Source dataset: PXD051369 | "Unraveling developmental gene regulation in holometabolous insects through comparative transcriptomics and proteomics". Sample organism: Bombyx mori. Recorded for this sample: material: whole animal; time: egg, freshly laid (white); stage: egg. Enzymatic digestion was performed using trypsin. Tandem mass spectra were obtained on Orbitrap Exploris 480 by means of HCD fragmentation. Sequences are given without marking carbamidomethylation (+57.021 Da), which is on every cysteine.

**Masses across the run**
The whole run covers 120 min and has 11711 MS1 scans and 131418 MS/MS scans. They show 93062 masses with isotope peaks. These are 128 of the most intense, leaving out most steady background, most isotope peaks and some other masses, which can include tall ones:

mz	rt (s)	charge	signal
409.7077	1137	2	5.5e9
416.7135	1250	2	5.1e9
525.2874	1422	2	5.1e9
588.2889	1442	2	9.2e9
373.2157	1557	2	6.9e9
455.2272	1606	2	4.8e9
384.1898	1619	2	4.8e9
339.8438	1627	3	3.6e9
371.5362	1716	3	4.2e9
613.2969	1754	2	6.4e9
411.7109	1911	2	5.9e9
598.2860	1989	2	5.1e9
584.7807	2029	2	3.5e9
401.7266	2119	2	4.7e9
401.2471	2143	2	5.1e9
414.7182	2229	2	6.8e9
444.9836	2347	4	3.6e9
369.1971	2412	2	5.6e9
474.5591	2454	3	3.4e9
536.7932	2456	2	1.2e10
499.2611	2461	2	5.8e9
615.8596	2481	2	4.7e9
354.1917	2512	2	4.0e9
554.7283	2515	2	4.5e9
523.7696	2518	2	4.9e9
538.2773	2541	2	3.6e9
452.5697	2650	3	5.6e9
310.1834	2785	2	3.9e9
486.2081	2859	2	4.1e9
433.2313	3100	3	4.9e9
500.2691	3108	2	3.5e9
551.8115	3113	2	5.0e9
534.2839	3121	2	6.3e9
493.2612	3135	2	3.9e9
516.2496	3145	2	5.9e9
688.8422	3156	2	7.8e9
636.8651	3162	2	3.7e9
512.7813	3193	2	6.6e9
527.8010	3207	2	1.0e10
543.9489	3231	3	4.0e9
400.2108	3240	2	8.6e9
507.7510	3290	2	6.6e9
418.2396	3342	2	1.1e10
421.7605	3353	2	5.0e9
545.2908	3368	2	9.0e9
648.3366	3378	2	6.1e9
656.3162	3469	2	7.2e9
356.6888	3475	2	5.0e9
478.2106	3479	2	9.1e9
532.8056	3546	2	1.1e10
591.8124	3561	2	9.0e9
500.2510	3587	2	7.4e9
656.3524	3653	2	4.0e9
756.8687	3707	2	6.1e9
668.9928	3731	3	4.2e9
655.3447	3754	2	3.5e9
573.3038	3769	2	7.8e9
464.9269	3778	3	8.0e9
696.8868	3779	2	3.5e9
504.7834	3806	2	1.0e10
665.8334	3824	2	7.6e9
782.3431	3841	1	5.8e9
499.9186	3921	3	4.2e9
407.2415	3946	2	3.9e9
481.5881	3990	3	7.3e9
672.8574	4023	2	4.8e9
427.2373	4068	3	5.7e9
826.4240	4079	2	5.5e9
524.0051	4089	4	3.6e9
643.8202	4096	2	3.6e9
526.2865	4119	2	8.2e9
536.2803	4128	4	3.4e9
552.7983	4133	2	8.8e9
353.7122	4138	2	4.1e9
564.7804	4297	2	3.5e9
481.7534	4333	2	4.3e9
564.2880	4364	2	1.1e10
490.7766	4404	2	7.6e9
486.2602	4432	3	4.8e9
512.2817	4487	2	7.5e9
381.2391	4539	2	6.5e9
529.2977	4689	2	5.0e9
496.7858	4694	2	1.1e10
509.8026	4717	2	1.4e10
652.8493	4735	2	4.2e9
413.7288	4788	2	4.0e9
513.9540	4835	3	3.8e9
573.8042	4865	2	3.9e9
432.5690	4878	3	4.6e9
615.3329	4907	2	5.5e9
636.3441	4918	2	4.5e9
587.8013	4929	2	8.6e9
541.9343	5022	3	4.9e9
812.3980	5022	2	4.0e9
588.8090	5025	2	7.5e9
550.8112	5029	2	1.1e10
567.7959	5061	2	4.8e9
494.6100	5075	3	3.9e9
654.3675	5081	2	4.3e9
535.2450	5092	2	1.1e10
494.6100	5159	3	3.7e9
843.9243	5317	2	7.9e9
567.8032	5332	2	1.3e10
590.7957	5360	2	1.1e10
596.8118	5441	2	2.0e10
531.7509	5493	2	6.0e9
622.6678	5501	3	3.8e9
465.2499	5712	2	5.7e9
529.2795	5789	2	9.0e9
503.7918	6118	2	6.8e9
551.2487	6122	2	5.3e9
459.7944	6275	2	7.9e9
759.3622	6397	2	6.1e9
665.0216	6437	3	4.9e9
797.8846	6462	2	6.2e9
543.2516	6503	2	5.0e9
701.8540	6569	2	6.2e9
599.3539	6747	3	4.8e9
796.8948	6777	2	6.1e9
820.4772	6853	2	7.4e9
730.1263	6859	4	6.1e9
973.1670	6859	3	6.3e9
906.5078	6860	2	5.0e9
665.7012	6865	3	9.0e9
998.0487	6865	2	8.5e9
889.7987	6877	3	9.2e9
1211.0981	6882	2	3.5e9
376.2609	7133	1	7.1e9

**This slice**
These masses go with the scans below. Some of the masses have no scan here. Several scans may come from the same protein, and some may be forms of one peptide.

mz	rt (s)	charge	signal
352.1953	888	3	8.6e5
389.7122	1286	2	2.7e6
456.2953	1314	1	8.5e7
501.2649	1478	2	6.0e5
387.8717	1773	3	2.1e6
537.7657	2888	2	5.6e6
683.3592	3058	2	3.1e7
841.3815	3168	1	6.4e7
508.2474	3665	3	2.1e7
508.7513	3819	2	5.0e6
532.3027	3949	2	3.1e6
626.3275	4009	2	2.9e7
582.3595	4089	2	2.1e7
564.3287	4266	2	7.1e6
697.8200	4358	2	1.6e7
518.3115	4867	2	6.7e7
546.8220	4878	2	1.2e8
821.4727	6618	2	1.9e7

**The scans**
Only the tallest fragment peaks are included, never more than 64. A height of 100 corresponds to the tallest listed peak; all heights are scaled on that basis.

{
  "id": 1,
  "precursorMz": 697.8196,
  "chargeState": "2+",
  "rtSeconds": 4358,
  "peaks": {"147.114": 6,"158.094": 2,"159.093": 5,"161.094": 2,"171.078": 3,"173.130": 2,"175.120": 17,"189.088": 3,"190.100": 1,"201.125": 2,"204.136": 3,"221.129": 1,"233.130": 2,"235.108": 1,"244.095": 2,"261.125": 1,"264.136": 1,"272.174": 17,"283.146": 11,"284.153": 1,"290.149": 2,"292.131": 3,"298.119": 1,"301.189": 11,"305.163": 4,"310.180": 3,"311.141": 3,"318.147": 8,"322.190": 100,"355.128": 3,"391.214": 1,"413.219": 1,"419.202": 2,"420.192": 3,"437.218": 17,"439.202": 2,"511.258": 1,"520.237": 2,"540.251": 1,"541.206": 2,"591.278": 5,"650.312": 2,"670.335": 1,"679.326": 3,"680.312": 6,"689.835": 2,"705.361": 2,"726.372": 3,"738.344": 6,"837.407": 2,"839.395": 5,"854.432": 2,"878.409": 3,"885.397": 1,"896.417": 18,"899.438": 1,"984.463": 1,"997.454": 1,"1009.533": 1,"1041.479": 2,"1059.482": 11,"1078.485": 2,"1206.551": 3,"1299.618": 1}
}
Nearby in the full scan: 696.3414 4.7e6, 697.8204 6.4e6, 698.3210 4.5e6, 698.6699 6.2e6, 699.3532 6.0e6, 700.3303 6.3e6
Putative peptide: STFYGTFATEDR (99%)
Labelled peaks: 158.094 [y1-NH3], 161.094 [a2], 171.078 [b2-H2O], 175.120 [y1], 189.088 [b2], 290.149 [y2], 318.147 [b3-H2O], 520.237 [y4], 591.278 [y5], 738.344 [y6], 839.395 [y7], 878.409 [y8-H2O], 896.417 [y8], 1041.479 [y9-H2O], 1059.482 [y9], 1206.551 [y10]
Further peaks fit a co-eluting peptide: FYQYIHDQVGHGAFEPGK (3+), giving 147.114 [y1], 204.136 [y2], 301.189 [y3], 311.141 [b2], 439.202 [b3], 705.361 [y7], 899.438 [y9]

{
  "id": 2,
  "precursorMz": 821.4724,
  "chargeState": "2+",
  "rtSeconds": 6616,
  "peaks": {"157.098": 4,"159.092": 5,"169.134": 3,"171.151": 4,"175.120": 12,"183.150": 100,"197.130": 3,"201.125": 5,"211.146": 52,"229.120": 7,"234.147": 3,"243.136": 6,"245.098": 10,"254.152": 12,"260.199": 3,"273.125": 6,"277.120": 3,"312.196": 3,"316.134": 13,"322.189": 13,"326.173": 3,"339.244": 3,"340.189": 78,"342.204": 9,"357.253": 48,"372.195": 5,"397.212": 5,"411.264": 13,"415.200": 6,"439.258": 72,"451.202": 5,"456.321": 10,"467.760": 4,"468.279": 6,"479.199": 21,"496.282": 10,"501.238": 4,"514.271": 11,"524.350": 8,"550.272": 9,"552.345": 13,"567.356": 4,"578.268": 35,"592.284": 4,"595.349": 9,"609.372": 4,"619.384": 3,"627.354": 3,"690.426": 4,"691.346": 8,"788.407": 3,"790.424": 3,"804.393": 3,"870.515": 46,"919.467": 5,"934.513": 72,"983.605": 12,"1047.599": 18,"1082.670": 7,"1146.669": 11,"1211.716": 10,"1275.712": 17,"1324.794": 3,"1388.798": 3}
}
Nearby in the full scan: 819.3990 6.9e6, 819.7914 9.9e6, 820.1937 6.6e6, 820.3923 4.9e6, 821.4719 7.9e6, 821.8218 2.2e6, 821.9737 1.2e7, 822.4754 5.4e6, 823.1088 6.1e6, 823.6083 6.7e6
Putative peptide: GVPIEVIPM[Oxidation]AYVPIK (99%)
Labelled peaks: 157.098 [b2], 254.152 [b3], 260.199 [y2], 316.134 [int. PM[Oxidation]A], 339.244 [y3-H2O], 340.189 [int. PIE], 342.204 [int. IEV], 357.253 [y3], 439.258 [int. VPIE], 456.321 [y4], 467.760 [y8++], 479.199 [int. PM[Oxidation]AY], 496.282 [b5], 552.345 [int. PIEVI], 567.356 [a6], 578.268 [int. PM[Oxidation]AYV], 595.349 [b6], 619.384 [y5], 690.426 [y6], 870.515 [y8-CH4SO], 934.513 [y8], 983.605 [y9-CH4SO], 1047.599 [y9], 1082.670 [y10-CH4SO], 1146.669 [y10], 1211.716 [y11-CH4SO], 1275.712 [y11], 1324.794 [y12-CH4SO], 1388.798 [y12]

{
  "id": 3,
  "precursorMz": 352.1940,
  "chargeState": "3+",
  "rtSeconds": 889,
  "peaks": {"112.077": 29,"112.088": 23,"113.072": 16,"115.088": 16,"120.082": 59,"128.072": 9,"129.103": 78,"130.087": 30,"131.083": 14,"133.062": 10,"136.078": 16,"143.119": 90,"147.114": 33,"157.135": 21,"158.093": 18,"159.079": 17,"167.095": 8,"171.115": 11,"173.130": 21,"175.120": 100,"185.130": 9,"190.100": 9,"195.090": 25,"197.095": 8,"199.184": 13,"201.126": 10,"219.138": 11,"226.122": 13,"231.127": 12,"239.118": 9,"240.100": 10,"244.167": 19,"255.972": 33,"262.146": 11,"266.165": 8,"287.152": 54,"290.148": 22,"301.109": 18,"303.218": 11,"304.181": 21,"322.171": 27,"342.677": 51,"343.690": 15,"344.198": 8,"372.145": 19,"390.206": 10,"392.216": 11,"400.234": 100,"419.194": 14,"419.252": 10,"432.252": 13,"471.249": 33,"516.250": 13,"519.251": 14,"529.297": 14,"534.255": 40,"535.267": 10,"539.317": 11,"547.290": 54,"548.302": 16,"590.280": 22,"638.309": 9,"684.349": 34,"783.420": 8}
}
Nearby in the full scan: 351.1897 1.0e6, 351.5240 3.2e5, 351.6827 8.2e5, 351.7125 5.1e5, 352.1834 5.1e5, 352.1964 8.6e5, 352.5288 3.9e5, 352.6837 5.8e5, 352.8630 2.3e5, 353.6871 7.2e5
Putative peptide: ISAVHKEDR (99%)
Labelled peaks: 112.088 [imm R-NH3], 158.093 [y1-NH3], 173.130 [a2], 175.120 [y1], 201.126 [b2], 244.167 [a3], 290.148 [y2], 342.677 [y5++], 392.216 [y6++], 419.194 [y3], 471.249 [y8++], 547.290 [y4], 684.349 [y5], 783.420 [y6]

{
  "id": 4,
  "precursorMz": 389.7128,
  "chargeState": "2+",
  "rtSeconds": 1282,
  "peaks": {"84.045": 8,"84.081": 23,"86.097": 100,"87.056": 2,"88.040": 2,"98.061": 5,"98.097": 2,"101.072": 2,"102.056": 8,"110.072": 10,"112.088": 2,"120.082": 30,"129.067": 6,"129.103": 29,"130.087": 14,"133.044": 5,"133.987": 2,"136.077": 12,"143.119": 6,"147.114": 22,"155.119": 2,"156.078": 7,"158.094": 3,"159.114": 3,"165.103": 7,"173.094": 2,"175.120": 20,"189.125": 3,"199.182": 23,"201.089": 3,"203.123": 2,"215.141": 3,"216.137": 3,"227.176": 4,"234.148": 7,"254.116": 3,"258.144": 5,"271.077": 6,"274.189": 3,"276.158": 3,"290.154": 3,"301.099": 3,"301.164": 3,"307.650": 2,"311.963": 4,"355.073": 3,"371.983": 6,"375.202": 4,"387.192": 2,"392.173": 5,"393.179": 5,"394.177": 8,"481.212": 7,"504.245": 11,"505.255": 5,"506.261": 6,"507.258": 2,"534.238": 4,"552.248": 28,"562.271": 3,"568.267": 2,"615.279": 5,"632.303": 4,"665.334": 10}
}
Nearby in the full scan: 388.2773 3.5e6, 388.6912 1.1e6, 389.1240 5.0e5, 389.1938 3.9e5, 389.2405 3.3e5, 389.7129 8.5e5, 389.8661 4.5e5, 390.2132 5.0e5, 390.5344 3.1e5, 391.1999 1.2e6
Putative peptide: IIASCSK (99%)
Labelled peaks: 84.081 [imm K-NH3], 86.097 [imm L/I], 129.103 [y1-H2O], 130.087 [y1-NH3], 133.044 [imm C(cam)], 147.114 [y1], 199.182 [a2], 216.137 [y2-H2O], 227.176 [b2], 234.148 [y2], 394.177 [y3], 481.212 [y4], 534.238 [y5-H2O], 552.248 [y5], 632.303 [b6], 665.334 [y6]

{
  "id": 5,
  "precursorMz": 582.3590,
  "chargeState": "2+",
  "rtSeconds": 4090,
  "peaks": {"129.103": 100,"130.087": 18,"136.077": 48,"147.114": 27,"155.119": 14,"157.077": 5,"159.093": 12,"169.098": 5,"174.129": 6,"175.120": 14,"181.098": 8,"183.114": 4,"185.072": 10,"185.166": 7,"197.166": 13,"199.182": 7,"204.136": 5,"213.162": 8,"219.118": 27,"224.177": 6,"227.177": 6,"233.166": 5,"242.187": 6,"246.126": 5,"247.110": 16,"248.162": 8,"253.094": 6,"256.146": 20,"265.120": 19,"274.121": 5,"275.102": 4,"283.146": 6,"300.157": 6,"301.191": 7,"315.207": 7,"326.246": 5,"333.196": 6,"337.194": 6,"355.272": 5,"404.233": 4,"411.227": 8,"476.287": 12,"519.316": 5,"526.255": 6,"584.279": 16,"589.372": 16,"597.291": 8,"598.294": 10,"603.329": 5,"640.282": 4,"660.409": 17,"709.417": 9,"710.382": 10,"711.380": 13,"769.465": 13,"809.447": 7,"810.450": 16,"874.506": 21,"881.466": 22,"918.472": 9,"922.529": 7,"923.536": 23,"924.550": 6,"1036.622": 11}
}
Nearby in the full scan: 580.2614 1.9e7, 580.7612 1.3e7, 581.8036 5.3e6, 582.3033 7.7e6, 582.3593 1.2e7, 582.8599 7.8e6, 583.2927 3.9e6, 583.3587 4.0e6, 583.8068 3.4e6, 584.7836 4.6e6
Putative peptide: KLIVIADYTK (99%)
Labelled peaks: 129.103 [y1-H2O], 130.087 [y1-NH3], 136.077 [imm Y], 147.114 [y1], 224.177 [b2-H2O], 242.187 [b2], 248.162 [y2], 300.157 [int. IAD], 326.246 [int. LIV], 355.272 [b3], 411.227 [y3], 526.255 [y4], 597.291 [y5], 710.382 [y6], 809.447 [y7], 922.529 [y8]

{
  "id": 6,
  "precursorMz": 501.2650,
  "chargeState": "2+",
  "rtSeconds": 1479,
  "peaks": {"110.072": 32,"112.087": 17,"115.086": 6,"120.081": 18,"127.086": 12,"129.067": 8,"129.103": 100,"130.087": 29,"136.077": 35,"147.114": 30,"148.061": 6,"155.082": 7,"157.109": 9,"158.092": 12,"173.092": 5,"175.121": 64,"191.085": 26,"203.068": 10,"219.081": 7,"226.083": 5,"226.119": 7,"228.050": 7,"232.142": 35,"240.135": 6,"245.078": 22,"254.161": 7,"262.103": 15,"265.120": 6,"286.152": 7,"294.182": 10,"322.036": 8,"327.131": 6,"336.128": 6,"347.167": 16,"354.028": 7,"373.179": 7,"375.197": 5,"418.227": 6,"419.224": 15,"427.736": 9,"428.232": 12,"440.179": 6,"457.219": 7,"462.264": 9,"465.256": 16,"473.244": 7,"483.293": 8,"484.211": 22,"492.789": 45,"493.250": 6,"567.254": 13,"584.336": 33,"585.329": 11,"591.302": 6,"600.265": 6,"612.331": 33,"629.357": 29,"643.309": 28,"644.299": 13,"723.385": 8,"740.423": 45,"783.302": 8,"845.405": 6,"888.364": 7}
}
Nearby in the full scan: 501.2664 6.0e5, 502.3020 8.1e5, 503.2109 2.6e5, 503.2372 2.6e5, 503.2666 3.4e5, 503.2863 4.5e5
Putative peptide: RPPNFKNE (99%)
Labelled peaks: 112.087 [imm R-NH3], 120.081 [imm F], 148.061 [y1], 245.078 [y2-NH3], 254.161 [b2], 262.103 [y2], 373.179 [y3-NH3], 419.224 [b7-NH3++], 427.736 [b7++], 465.256 [b4], 612.331 [b5], 723.385 [b6-NH3], 740.423 [b6], 845.405 [y7]

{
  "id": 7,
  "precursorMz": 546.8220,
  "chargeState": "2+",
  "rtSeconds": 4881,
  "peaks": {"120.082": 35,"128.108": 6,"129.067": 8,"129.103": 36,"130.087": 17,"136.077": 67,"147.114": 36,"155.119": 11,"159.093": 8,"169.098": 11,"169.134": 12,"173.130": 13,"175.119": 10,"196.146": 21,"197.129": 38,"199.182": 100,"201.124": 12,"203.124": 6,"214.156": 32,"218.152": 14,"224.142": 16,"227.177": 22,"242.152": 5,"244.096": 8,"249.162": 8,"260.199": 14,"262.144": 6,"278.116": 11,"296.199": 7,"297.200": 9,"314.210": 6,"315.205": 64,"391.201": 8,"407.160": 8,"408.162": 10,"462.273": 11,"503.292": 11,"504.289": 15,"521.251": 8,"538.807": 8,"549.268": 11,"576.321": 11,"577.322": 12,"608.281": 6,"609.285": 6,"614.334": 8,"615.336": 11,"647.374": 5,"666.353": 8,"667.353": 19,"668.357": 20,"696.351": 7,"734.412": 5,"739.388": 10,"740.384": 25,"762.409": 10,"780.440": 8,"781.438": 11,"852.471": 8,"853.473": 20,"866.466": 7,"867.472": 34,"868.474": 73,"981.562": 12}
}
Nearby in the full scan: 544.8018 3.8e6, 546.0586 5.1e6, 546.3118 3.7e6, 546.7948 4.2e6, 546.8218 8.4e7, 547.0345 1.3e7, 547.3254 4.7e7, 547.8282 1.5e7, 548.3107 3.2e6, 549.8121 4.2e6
Putative peptide: IISLYGGEIK (99%)
Labelled peaks: 129.103 [y1-H2O], 130.087 [y1-NH3], 136.077 [imm Y], 147.114 [y1], 199.182 [a2], 227.177 [b2], 244.096 [int. GGE], 260.199 [y2], 278.116 [int. YGG], 296.199 [b3-H2O], 314.210 [b3], 391.201 [int. LYGG], 407.160 [int. YGGE], 503.292 [y5], 647.374 [b6], 666.353 [y6], 762.409 [y7-NH3], 866.466 [y8]
Further peaks fit a co-eluting peptide: QLLYNFPAK (2+), giving 218.152 [y2], 242.152 [b2], 315.205 [y3], 462.273 [y4], 576.321 [y5], 739.388 [y6], 852.471 [y7]

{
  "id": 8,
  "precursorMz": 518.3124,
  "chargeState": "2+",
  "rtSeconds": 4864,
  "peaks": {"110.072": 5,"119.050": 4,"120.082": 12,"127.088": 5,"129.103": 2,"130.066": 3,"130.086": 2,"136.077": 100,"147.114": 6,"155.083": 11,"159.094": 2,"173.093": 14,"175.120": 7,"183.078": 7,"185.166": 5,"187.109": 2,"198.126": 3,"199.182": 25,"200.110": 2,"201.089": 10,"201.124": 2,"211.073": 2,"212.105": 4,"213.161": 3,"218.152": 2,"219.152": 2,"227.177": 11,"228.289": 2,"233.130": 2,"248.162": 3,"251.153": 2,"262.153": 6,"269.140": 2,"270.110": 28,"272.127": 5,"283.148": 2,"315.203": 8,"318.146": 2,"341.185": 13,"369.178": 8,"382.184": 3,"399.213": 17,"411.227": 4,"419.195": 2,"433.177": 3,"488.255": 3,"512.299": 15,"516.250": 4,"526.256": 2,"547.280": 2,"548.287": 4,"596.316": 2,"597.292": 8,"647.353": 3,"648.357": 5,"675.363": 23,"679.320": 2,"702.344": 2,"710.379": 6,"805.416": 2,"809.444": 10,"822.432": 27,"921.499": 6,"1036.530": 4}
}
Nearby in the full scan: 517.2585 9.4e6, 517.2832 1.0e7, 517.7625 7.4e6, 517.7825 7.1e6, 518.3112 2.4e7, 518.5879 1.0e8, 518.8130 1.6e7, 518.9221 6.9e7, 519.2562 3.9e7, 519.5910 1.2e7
Relative to scan 5, this peptide measures about 128.09 Da lighter. The peaks in common include that scan's y1, y2, y3, y4, y5, y6 and y7. Shifted by that mass: that scan's b3 to 227.177 (b2 here).
Putative peptide: LIVIADYTK (99%)
Labelled peaks: 129.103 [y1-H2O], 130.086 [y1-NH3], 136.077 [imm Y], 147.114 [y1], 199.182 [a2], 227.177 [b2], 248.162 [y2], 411.227 [y3], 526.256 [y4], 597.292 [y5], 710.379 [y6], 809.444 [y7]

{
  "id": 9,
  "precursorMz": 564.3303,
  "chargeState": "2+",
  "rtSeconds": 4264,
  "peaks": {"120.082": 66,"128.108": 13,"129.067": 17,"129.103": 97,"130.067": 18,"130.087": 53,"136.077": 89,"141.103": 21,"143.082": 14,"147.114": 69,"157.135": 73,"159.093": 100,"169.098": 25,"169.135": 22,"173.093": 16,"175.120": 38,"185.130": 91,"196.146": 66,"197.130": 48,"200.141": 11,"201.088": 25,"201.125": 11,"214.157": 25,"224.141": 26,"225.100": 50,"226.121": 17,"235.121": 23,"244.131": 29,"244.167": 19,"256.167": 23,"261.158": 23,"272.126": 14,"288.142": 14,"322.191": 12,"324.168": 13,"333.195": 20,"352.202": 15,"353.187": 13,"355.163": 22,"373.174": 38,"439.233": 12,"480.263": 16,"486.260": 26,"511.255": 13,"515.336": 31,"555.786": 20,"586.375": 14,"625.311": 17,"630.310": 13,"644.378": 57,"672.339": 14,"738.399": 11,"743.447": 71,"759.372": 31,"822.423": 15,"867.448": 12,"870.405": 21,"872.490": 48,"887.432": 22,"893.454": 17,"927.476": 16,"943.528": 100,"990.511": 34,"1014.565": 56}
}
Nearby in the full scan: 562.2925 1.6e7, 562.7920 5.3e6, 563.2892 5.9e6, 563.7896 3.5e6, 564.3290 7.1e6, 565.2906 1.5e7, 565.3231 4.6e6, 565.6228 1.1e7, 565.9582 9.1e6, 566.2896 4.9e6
Putative peptide: IAAEVELQVR (99%)
Labelled peaks: 157.135 [a2], 175.120 [y1], 185.130 [b2], 256.167 [b3], 272.126 [int. AAE], 515.336 [y4], 644.378 [y5], 743.447 [y6], 872.490 [y7], 943.528 [y8], 1014.565 [y9]

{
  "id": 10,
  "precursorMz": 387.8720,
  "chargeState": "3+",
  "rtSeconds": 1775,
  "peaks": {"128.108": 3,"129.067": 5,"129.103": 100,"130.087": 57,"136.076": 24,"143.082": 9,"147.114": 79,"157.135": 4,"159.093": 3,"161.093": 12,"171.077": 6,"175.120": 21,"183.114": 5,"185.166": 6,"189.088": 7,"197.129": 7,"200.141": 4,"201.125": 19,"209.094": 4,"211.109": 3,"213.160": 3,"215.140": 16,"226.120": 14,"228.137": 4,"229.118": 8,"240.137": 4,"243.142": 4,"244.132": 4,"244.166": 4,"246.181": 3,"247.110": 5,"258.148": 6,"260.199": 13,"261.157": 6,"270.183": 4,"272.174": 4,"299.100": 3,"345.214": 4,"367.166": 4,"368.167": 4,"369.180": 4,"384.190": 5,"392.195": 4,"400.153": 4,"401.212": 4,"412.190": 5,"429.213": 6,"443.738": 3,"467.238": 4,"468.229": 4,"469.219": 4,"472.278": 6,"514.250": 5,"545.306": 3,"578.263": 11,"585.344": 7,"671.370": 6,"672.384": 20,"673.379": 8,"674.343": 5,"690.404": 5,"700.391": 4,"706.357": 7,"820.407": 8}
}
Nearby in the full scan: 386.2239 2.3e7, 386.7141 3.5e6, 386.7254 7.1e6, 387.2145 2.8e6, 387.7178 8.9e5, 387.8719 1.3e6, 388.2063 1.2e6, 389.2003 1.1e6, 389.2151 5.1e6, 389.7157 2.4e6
Putative peptide: VEINKGEMNK (99%)
Labelled peaks: 129.103 [y1-H2O], 130.087 [y1-NH3], 147.114 [y1], 201.125 [a2], 211.109 [b2-H2O], 229.118 [b2], 244.132 [y2-NH3], 261.157 [y2], 392.195 [y3], 429.213 [int. NKGE], 467.238 [y8++], 578.263 [y5], 706.357 [y6], 820.407 [y7]

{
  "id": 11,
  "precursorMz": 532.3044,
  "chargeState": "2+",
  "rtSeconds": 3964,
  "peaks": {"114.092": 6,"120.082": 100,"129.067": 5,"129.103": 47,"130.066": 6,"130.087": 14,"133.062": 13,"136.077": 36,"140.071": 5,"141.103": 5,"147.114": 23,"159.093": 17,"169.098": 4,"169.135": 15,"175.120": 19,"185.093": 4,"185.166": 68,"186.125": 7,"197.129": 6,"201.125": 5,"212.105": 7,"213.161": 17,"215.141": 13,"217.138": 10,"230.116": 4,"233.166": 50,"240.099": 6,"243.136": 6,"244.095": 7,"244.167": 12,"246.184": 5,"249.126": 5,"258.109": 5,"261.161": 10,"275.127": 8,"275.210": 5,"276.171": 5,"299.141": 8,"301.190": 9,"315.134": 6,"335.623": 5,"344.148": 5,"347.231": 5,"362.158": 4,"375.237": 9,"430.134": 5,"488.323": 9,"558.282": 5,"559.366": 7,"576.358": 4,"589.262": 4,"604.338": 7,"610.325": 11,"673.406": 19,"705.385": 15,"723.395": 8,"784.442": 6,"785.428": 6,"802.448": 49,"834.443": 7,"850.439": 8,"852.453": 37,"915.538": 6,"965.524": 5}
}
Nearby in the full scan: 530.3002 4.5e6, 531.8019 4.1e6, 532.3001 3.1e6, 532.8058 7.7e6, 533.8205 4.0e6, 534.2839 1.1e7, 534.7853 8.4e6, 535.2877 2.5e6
Putative peptide: no peptide assigned

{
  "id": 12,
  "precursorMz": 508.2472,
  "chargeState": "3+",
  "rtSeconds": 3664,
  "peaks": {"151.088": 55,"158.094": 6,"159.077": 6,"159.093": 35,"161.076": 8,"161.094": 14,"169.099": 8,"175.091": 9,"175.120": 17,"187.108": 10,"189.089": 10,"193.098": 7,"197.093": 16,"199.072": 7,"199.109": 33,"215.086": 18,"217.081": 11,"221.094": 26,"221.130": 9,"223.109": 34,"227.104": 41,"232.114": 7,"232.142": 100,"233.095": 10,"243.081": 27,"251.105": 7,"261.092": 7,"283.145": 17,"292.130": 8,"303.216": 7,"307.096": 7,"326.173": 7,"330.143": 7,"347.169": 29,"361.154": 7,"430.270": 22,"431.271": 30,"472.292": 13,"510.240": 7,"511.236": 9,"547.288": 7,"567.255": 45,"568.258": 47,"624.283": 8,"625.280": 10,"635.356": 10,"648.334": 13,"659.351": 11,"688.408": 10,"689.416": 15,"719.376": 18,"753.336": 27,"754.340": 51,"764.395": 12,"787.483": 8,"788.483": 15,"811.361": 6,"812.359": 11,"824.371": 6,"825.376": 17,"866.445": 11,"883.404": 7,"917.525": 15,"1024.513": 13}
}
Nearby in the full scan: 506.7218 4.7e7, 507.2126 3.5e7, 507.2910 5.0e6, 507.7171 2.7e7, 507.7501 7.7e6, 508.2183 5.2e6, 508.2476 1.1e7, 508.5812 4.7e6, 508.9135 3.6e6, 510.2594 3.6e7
Relative to scan 1, the neutral mass is about 128.10 Da heavier. Recurring here: scan 1's b2. Moved by the same mass: scan 1's y1 to 303.216 (y2 here), y4 to 648.334 (y5 here), y5 to 719.376 (y6 here), y6 to 866.445 (y7 here), y8 to 1024.513 (y9 here).
Putative peptide: STFYGTFATEDRK (90%)
Labelled peaks: 161.094 [a2], 189.089 [b2], 303.216 [y2], 547.288 [y4], 648.334 [y5], 719.376 [y6], 866.445 [y7], 1024.513 [y9]

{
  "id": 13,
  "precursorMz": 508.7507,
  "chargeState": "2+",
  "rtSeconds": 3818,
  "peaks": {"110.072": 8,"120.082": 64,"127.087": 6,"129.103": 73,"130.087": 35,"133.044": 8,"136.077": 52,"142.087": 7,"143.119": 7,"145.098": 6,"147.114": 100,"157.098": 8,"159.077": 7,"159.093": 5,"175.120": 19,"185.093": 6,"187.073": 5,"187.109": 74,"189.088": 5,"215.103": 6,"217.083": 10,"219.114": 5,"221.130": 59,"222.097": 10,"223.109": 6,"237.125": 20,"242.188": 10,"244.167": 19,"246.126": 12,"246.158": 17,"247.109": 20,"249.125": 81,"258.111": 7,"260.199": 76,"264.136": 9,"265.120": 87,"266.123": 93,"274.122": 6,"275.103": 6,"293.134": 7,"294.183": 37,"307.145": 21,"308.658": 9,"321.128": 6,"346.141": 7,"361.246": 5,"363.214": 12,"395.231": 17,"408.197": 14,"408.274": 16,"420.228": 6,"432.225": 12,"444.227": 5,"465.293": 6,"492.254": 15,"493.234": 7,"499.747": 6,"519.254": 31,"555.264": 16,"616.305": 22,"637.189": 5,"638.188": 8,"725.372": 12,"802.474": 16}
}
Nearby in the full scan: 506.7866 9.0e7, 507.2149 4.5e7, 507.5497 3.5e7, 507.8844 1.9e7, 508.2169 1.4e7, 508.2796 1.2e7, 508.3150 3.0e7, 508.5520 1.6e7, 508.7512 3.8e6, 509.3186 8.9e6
Putative peptide: QYGLFTCK (99%)
Labelled peaks: 120.082 [imm F], 129.103 [y1-H2O], 130.087 [y1-NH3], 133.044 [imm C(cam)], 136.077 [imm Y], 147.114 [y1], 264.136 [a2], 274.122 [b2-H2O], 275.103 [b2-NH3], 307.145 [y2], 408.197 [y3], 444.227 [b4-H2O], 499.747 [p-H2O++], 555.264 [y4], 725.372 [y6]

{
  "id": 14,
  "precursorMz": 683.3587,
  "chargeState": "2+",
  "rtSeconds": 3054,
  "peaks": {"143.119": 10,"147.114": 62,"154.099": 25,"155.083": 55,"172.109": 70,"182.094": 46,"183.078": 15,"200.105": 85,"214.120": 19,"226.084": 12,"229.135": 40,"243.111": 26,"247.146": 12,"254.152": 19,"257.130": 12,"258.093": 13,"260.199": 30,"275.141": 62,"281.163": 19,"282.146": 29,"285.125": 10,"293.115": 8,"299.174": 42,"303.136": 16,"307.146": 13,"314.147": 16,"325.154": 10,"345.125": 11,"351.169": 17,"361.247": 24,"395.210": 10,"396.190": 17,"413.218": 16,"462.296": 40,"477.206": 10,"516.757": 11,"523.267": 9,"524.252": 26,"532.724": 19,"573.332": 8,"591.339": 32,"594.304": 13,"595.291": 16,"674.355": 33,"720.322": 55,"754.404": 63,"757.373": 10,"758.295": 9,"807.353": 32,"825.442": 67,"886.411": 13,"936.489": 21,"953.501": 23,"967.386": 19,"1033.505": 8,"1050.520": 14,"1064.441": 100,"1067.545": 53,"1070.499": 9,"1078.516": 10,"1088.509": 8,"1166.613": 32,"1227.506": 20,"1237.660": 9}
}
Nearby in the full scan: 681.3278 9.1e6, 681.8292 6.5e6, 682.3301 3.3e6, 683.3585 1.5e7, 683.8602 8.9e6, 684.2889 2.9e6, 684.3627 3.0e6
Putative peptide: QAVNQAYETTLK (99%)
Labelled peaks: 147.114 [y1], 172.109 [a2], 182.094 [b2-H2O], 183.078 [b2-NH3], 200.105 [b2], 214.120 [int. VN], 243.111 [int. NQ], 260.199 [y2], 281.163 [b3-H2O], 282.146 [b3-NH3], 293.115 [int. YE], 299.174 [b3], 314.147 [int. NQA], 361.247 [y3], 395.210 [b4-H2O], 396.190 [b4-NH3], 413.218 [b4], 462.296 [y4], 523.267 [b5-H2O], 524.252 [b5-NH3], 573.332 [y5-H2O], 591.339 [y5], 594.304 [b6-H2O], 595.291 [b6-NH3], 674.355 [p-H2O++], 754.404 [y6], 757.373 [b7-H2O], 825.442 [y7], 886.411 [b8-H2O], 953.501 [y8], 1050.520 [y9-NH3], 1067.545 [y9], 1088.509 [b10-H2O], 1166.613 [y10], 1237.660 [y11]

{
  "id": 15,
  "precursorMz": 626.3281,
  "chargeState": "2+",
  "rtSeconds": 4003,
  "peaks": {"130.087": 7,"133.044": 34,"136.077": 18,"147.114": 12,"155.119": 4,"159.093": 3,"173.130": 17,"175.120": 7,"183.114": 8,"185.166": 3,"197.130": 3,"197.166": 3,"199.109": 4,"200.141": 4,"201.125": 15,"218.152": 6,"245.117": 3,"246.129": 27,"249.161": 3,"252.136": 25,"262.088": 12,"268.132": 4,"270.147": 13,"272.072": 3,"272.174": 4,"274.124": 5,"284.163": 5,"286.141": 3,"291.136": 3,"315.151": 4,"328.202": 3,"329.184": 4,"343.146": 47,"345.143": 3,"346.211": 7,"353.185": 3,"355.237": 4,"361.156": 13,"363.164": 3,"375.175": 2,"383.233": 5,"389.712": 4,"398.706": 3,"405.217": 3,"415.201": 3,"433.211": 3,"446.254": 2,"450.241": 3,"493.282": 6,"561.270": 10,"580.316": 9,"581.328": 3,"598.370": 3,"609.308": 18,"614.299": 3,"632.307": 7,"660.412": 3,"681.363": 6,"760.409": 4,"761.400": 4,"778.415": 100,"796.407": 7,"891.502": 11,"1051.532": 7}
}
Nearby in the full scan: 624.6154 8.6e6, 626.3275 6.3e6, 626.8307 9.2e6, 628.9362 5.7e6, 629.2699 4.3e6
Putative peptide: VTCIPTSFQAK (99%)
Labelled peaks: 130.087 [y1-NH3], 133.044 [imm C(cam)], 147.114 [y1], 173.130 [a2], 183.114 [b2-H2O], 199.109 [int. PT], 200.141 [y2-H2O], 201.125 [b2], 218.152 [y2], 246.129 [int. CI-CO], 262.088 [int. TC], 268.132 [int. PTS-H2O], 274.124 [int. CI], 286.141 [int. PTS], 328.202 [y3-H2O], 329.184 [y3-NH3], 343.146 [b3-H2O], 346.211 [y3], 361.156 [b3], 375.175 [int. TCI], 389.712 [y7++], 433.211 [int. PTSF], 446.254 [y8++], 493.282 [y4], 561.270 [int. PTSFQ], 580.316 [y5], 632.307 [int. PTSFQA], 681.363 [y6], 760.409 [y7-H2O], 778.415 [y7], 891.502 [y8], 1051.532 [y9]

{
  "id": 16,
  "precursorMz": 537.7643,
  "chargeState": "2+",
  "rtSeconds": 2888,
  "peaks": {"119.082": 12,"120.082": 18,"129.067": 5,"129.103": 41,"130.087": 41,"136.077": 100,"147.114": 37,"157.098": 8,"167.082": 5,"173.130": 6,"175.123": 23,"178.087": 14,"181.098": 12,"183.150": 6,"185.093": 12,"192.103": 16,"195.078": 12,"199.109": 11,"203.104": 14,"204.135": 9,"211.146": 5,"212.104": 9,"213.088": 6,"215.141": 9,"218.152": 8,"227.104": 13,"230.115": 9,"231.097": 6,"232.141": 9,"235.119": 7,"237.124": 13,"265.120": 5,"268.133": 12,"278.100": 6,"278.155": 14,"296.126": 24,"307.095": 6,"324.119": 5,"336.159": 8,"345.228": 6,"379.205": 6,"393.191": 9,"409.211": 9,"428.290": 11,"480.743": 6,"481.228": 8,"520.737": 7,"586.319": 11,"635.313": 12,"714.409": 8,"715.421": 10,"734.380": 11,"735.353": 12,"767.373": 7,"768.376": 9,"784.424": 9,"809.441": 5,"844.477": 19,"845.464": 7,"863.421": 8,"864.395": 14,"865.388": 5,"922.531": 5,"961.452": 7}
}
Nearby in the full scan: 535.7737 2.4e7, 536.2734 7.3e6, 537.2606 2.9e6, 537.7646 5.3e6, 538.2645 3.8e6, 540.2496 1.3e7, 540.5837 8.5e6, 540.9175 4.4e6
Putative peptide: NPEVVEEMK (99%)
Labelled peaks: 129.103 [y1-H2O], 130.087 [y1-NH3], 147.114 [y1], 195.078 [b2-NH3], 212.104 [b2], 278.155 [y2], 324.119 [b3-NH3], 480.743 [y8++], 635.313 [y5], 734.380 [y6], 863.421 [y7]

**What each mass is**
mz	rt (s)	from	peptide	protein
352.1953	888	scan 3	ISAVHKEDR	Ig-like domain-containing protein (A0A8R1WMX0)
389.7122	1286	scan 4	IIASCSK	ribose-5-phosphate isomerase (A0A8R2AI06)
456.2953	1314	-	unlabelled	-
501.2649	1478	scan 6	RPPNFKNE	Probable enoyl-CoA hydratase, mitochondrial (A0A8R2QYV5)
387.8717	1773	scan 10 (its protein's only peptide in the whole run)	VEINKGEMNK	Uncharacterized protein (A0A8R2R0F8) (rests on one peptide)
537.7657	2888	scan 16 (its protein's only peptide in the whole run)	NPEVVEEMK	BmMal2 (rests on one peptide)
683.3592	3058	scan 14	QAVNQAYETTLK	Probable enoyl-CoA hydratase, mitochondrial (A0A8R2QYV5)
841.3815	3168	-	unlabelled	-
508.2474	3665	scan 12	STFYGTFATEDRK	Probable enoyl-CoA hydratase, mitochondrial (A0A8R2QYV5)
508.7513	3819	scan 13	QYGLFTCK	Ig-like domain-containing protein (A0A8R1WMX0)
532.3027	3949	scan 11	unlabelled	-
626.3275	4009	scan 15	VTCIPTSFQAK	ribose-5-phosphate isomerase (A0A8R2AI06)
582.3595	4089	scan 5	KLIVIADYTK	ribose-5-phosphate isomerase (A0A8R2AI06)
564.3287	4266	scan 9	IAAEVELQVR	Ig-like domain-containing protein (A0A8R1WMX0)
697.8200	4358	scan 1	STFYGTFATEDR	Probable enoyl-CoA hydratase, mitochondrial (A0A8R2QYV5)
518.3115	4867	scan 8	LIVIADYTK	ribose-5-phosphate isomerase (A0A8R2AI06)
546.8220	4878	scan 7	IISLYGGEIK	ribose-5-phosphate isomerase (A0A8R2AI06)
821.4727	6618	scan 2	GVPIEVIPM[Oxidation]AYVPIK	ribose-5-phosphate isomerase (A0A8R2AI06)

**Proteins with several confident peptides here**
- Scans 1, 6, 12 and 14: 4 peptides of Probable enoyl-CoA hydratase, mitochondrial (101745599, A0A8R2QYV5). These scans cover residues 248-259, 267-279 and 289-296 of its 296 residues.
- Scans 2, 4, 5, 7, 8 and 15: 6 peptides of ribose-5-phosphate isomerase (110384695, A0A8R2AI06). These scans cover residues 51-61, 109-125, 137-151 and 154-163 of its 237 residues.
- Scans 3, 9 and 13: 3 peptides of Ig-like domain-containing protein (A0A8R1WMX0). These scans cover residues 125-134, 193-201 and 299-306 of its 370 residues.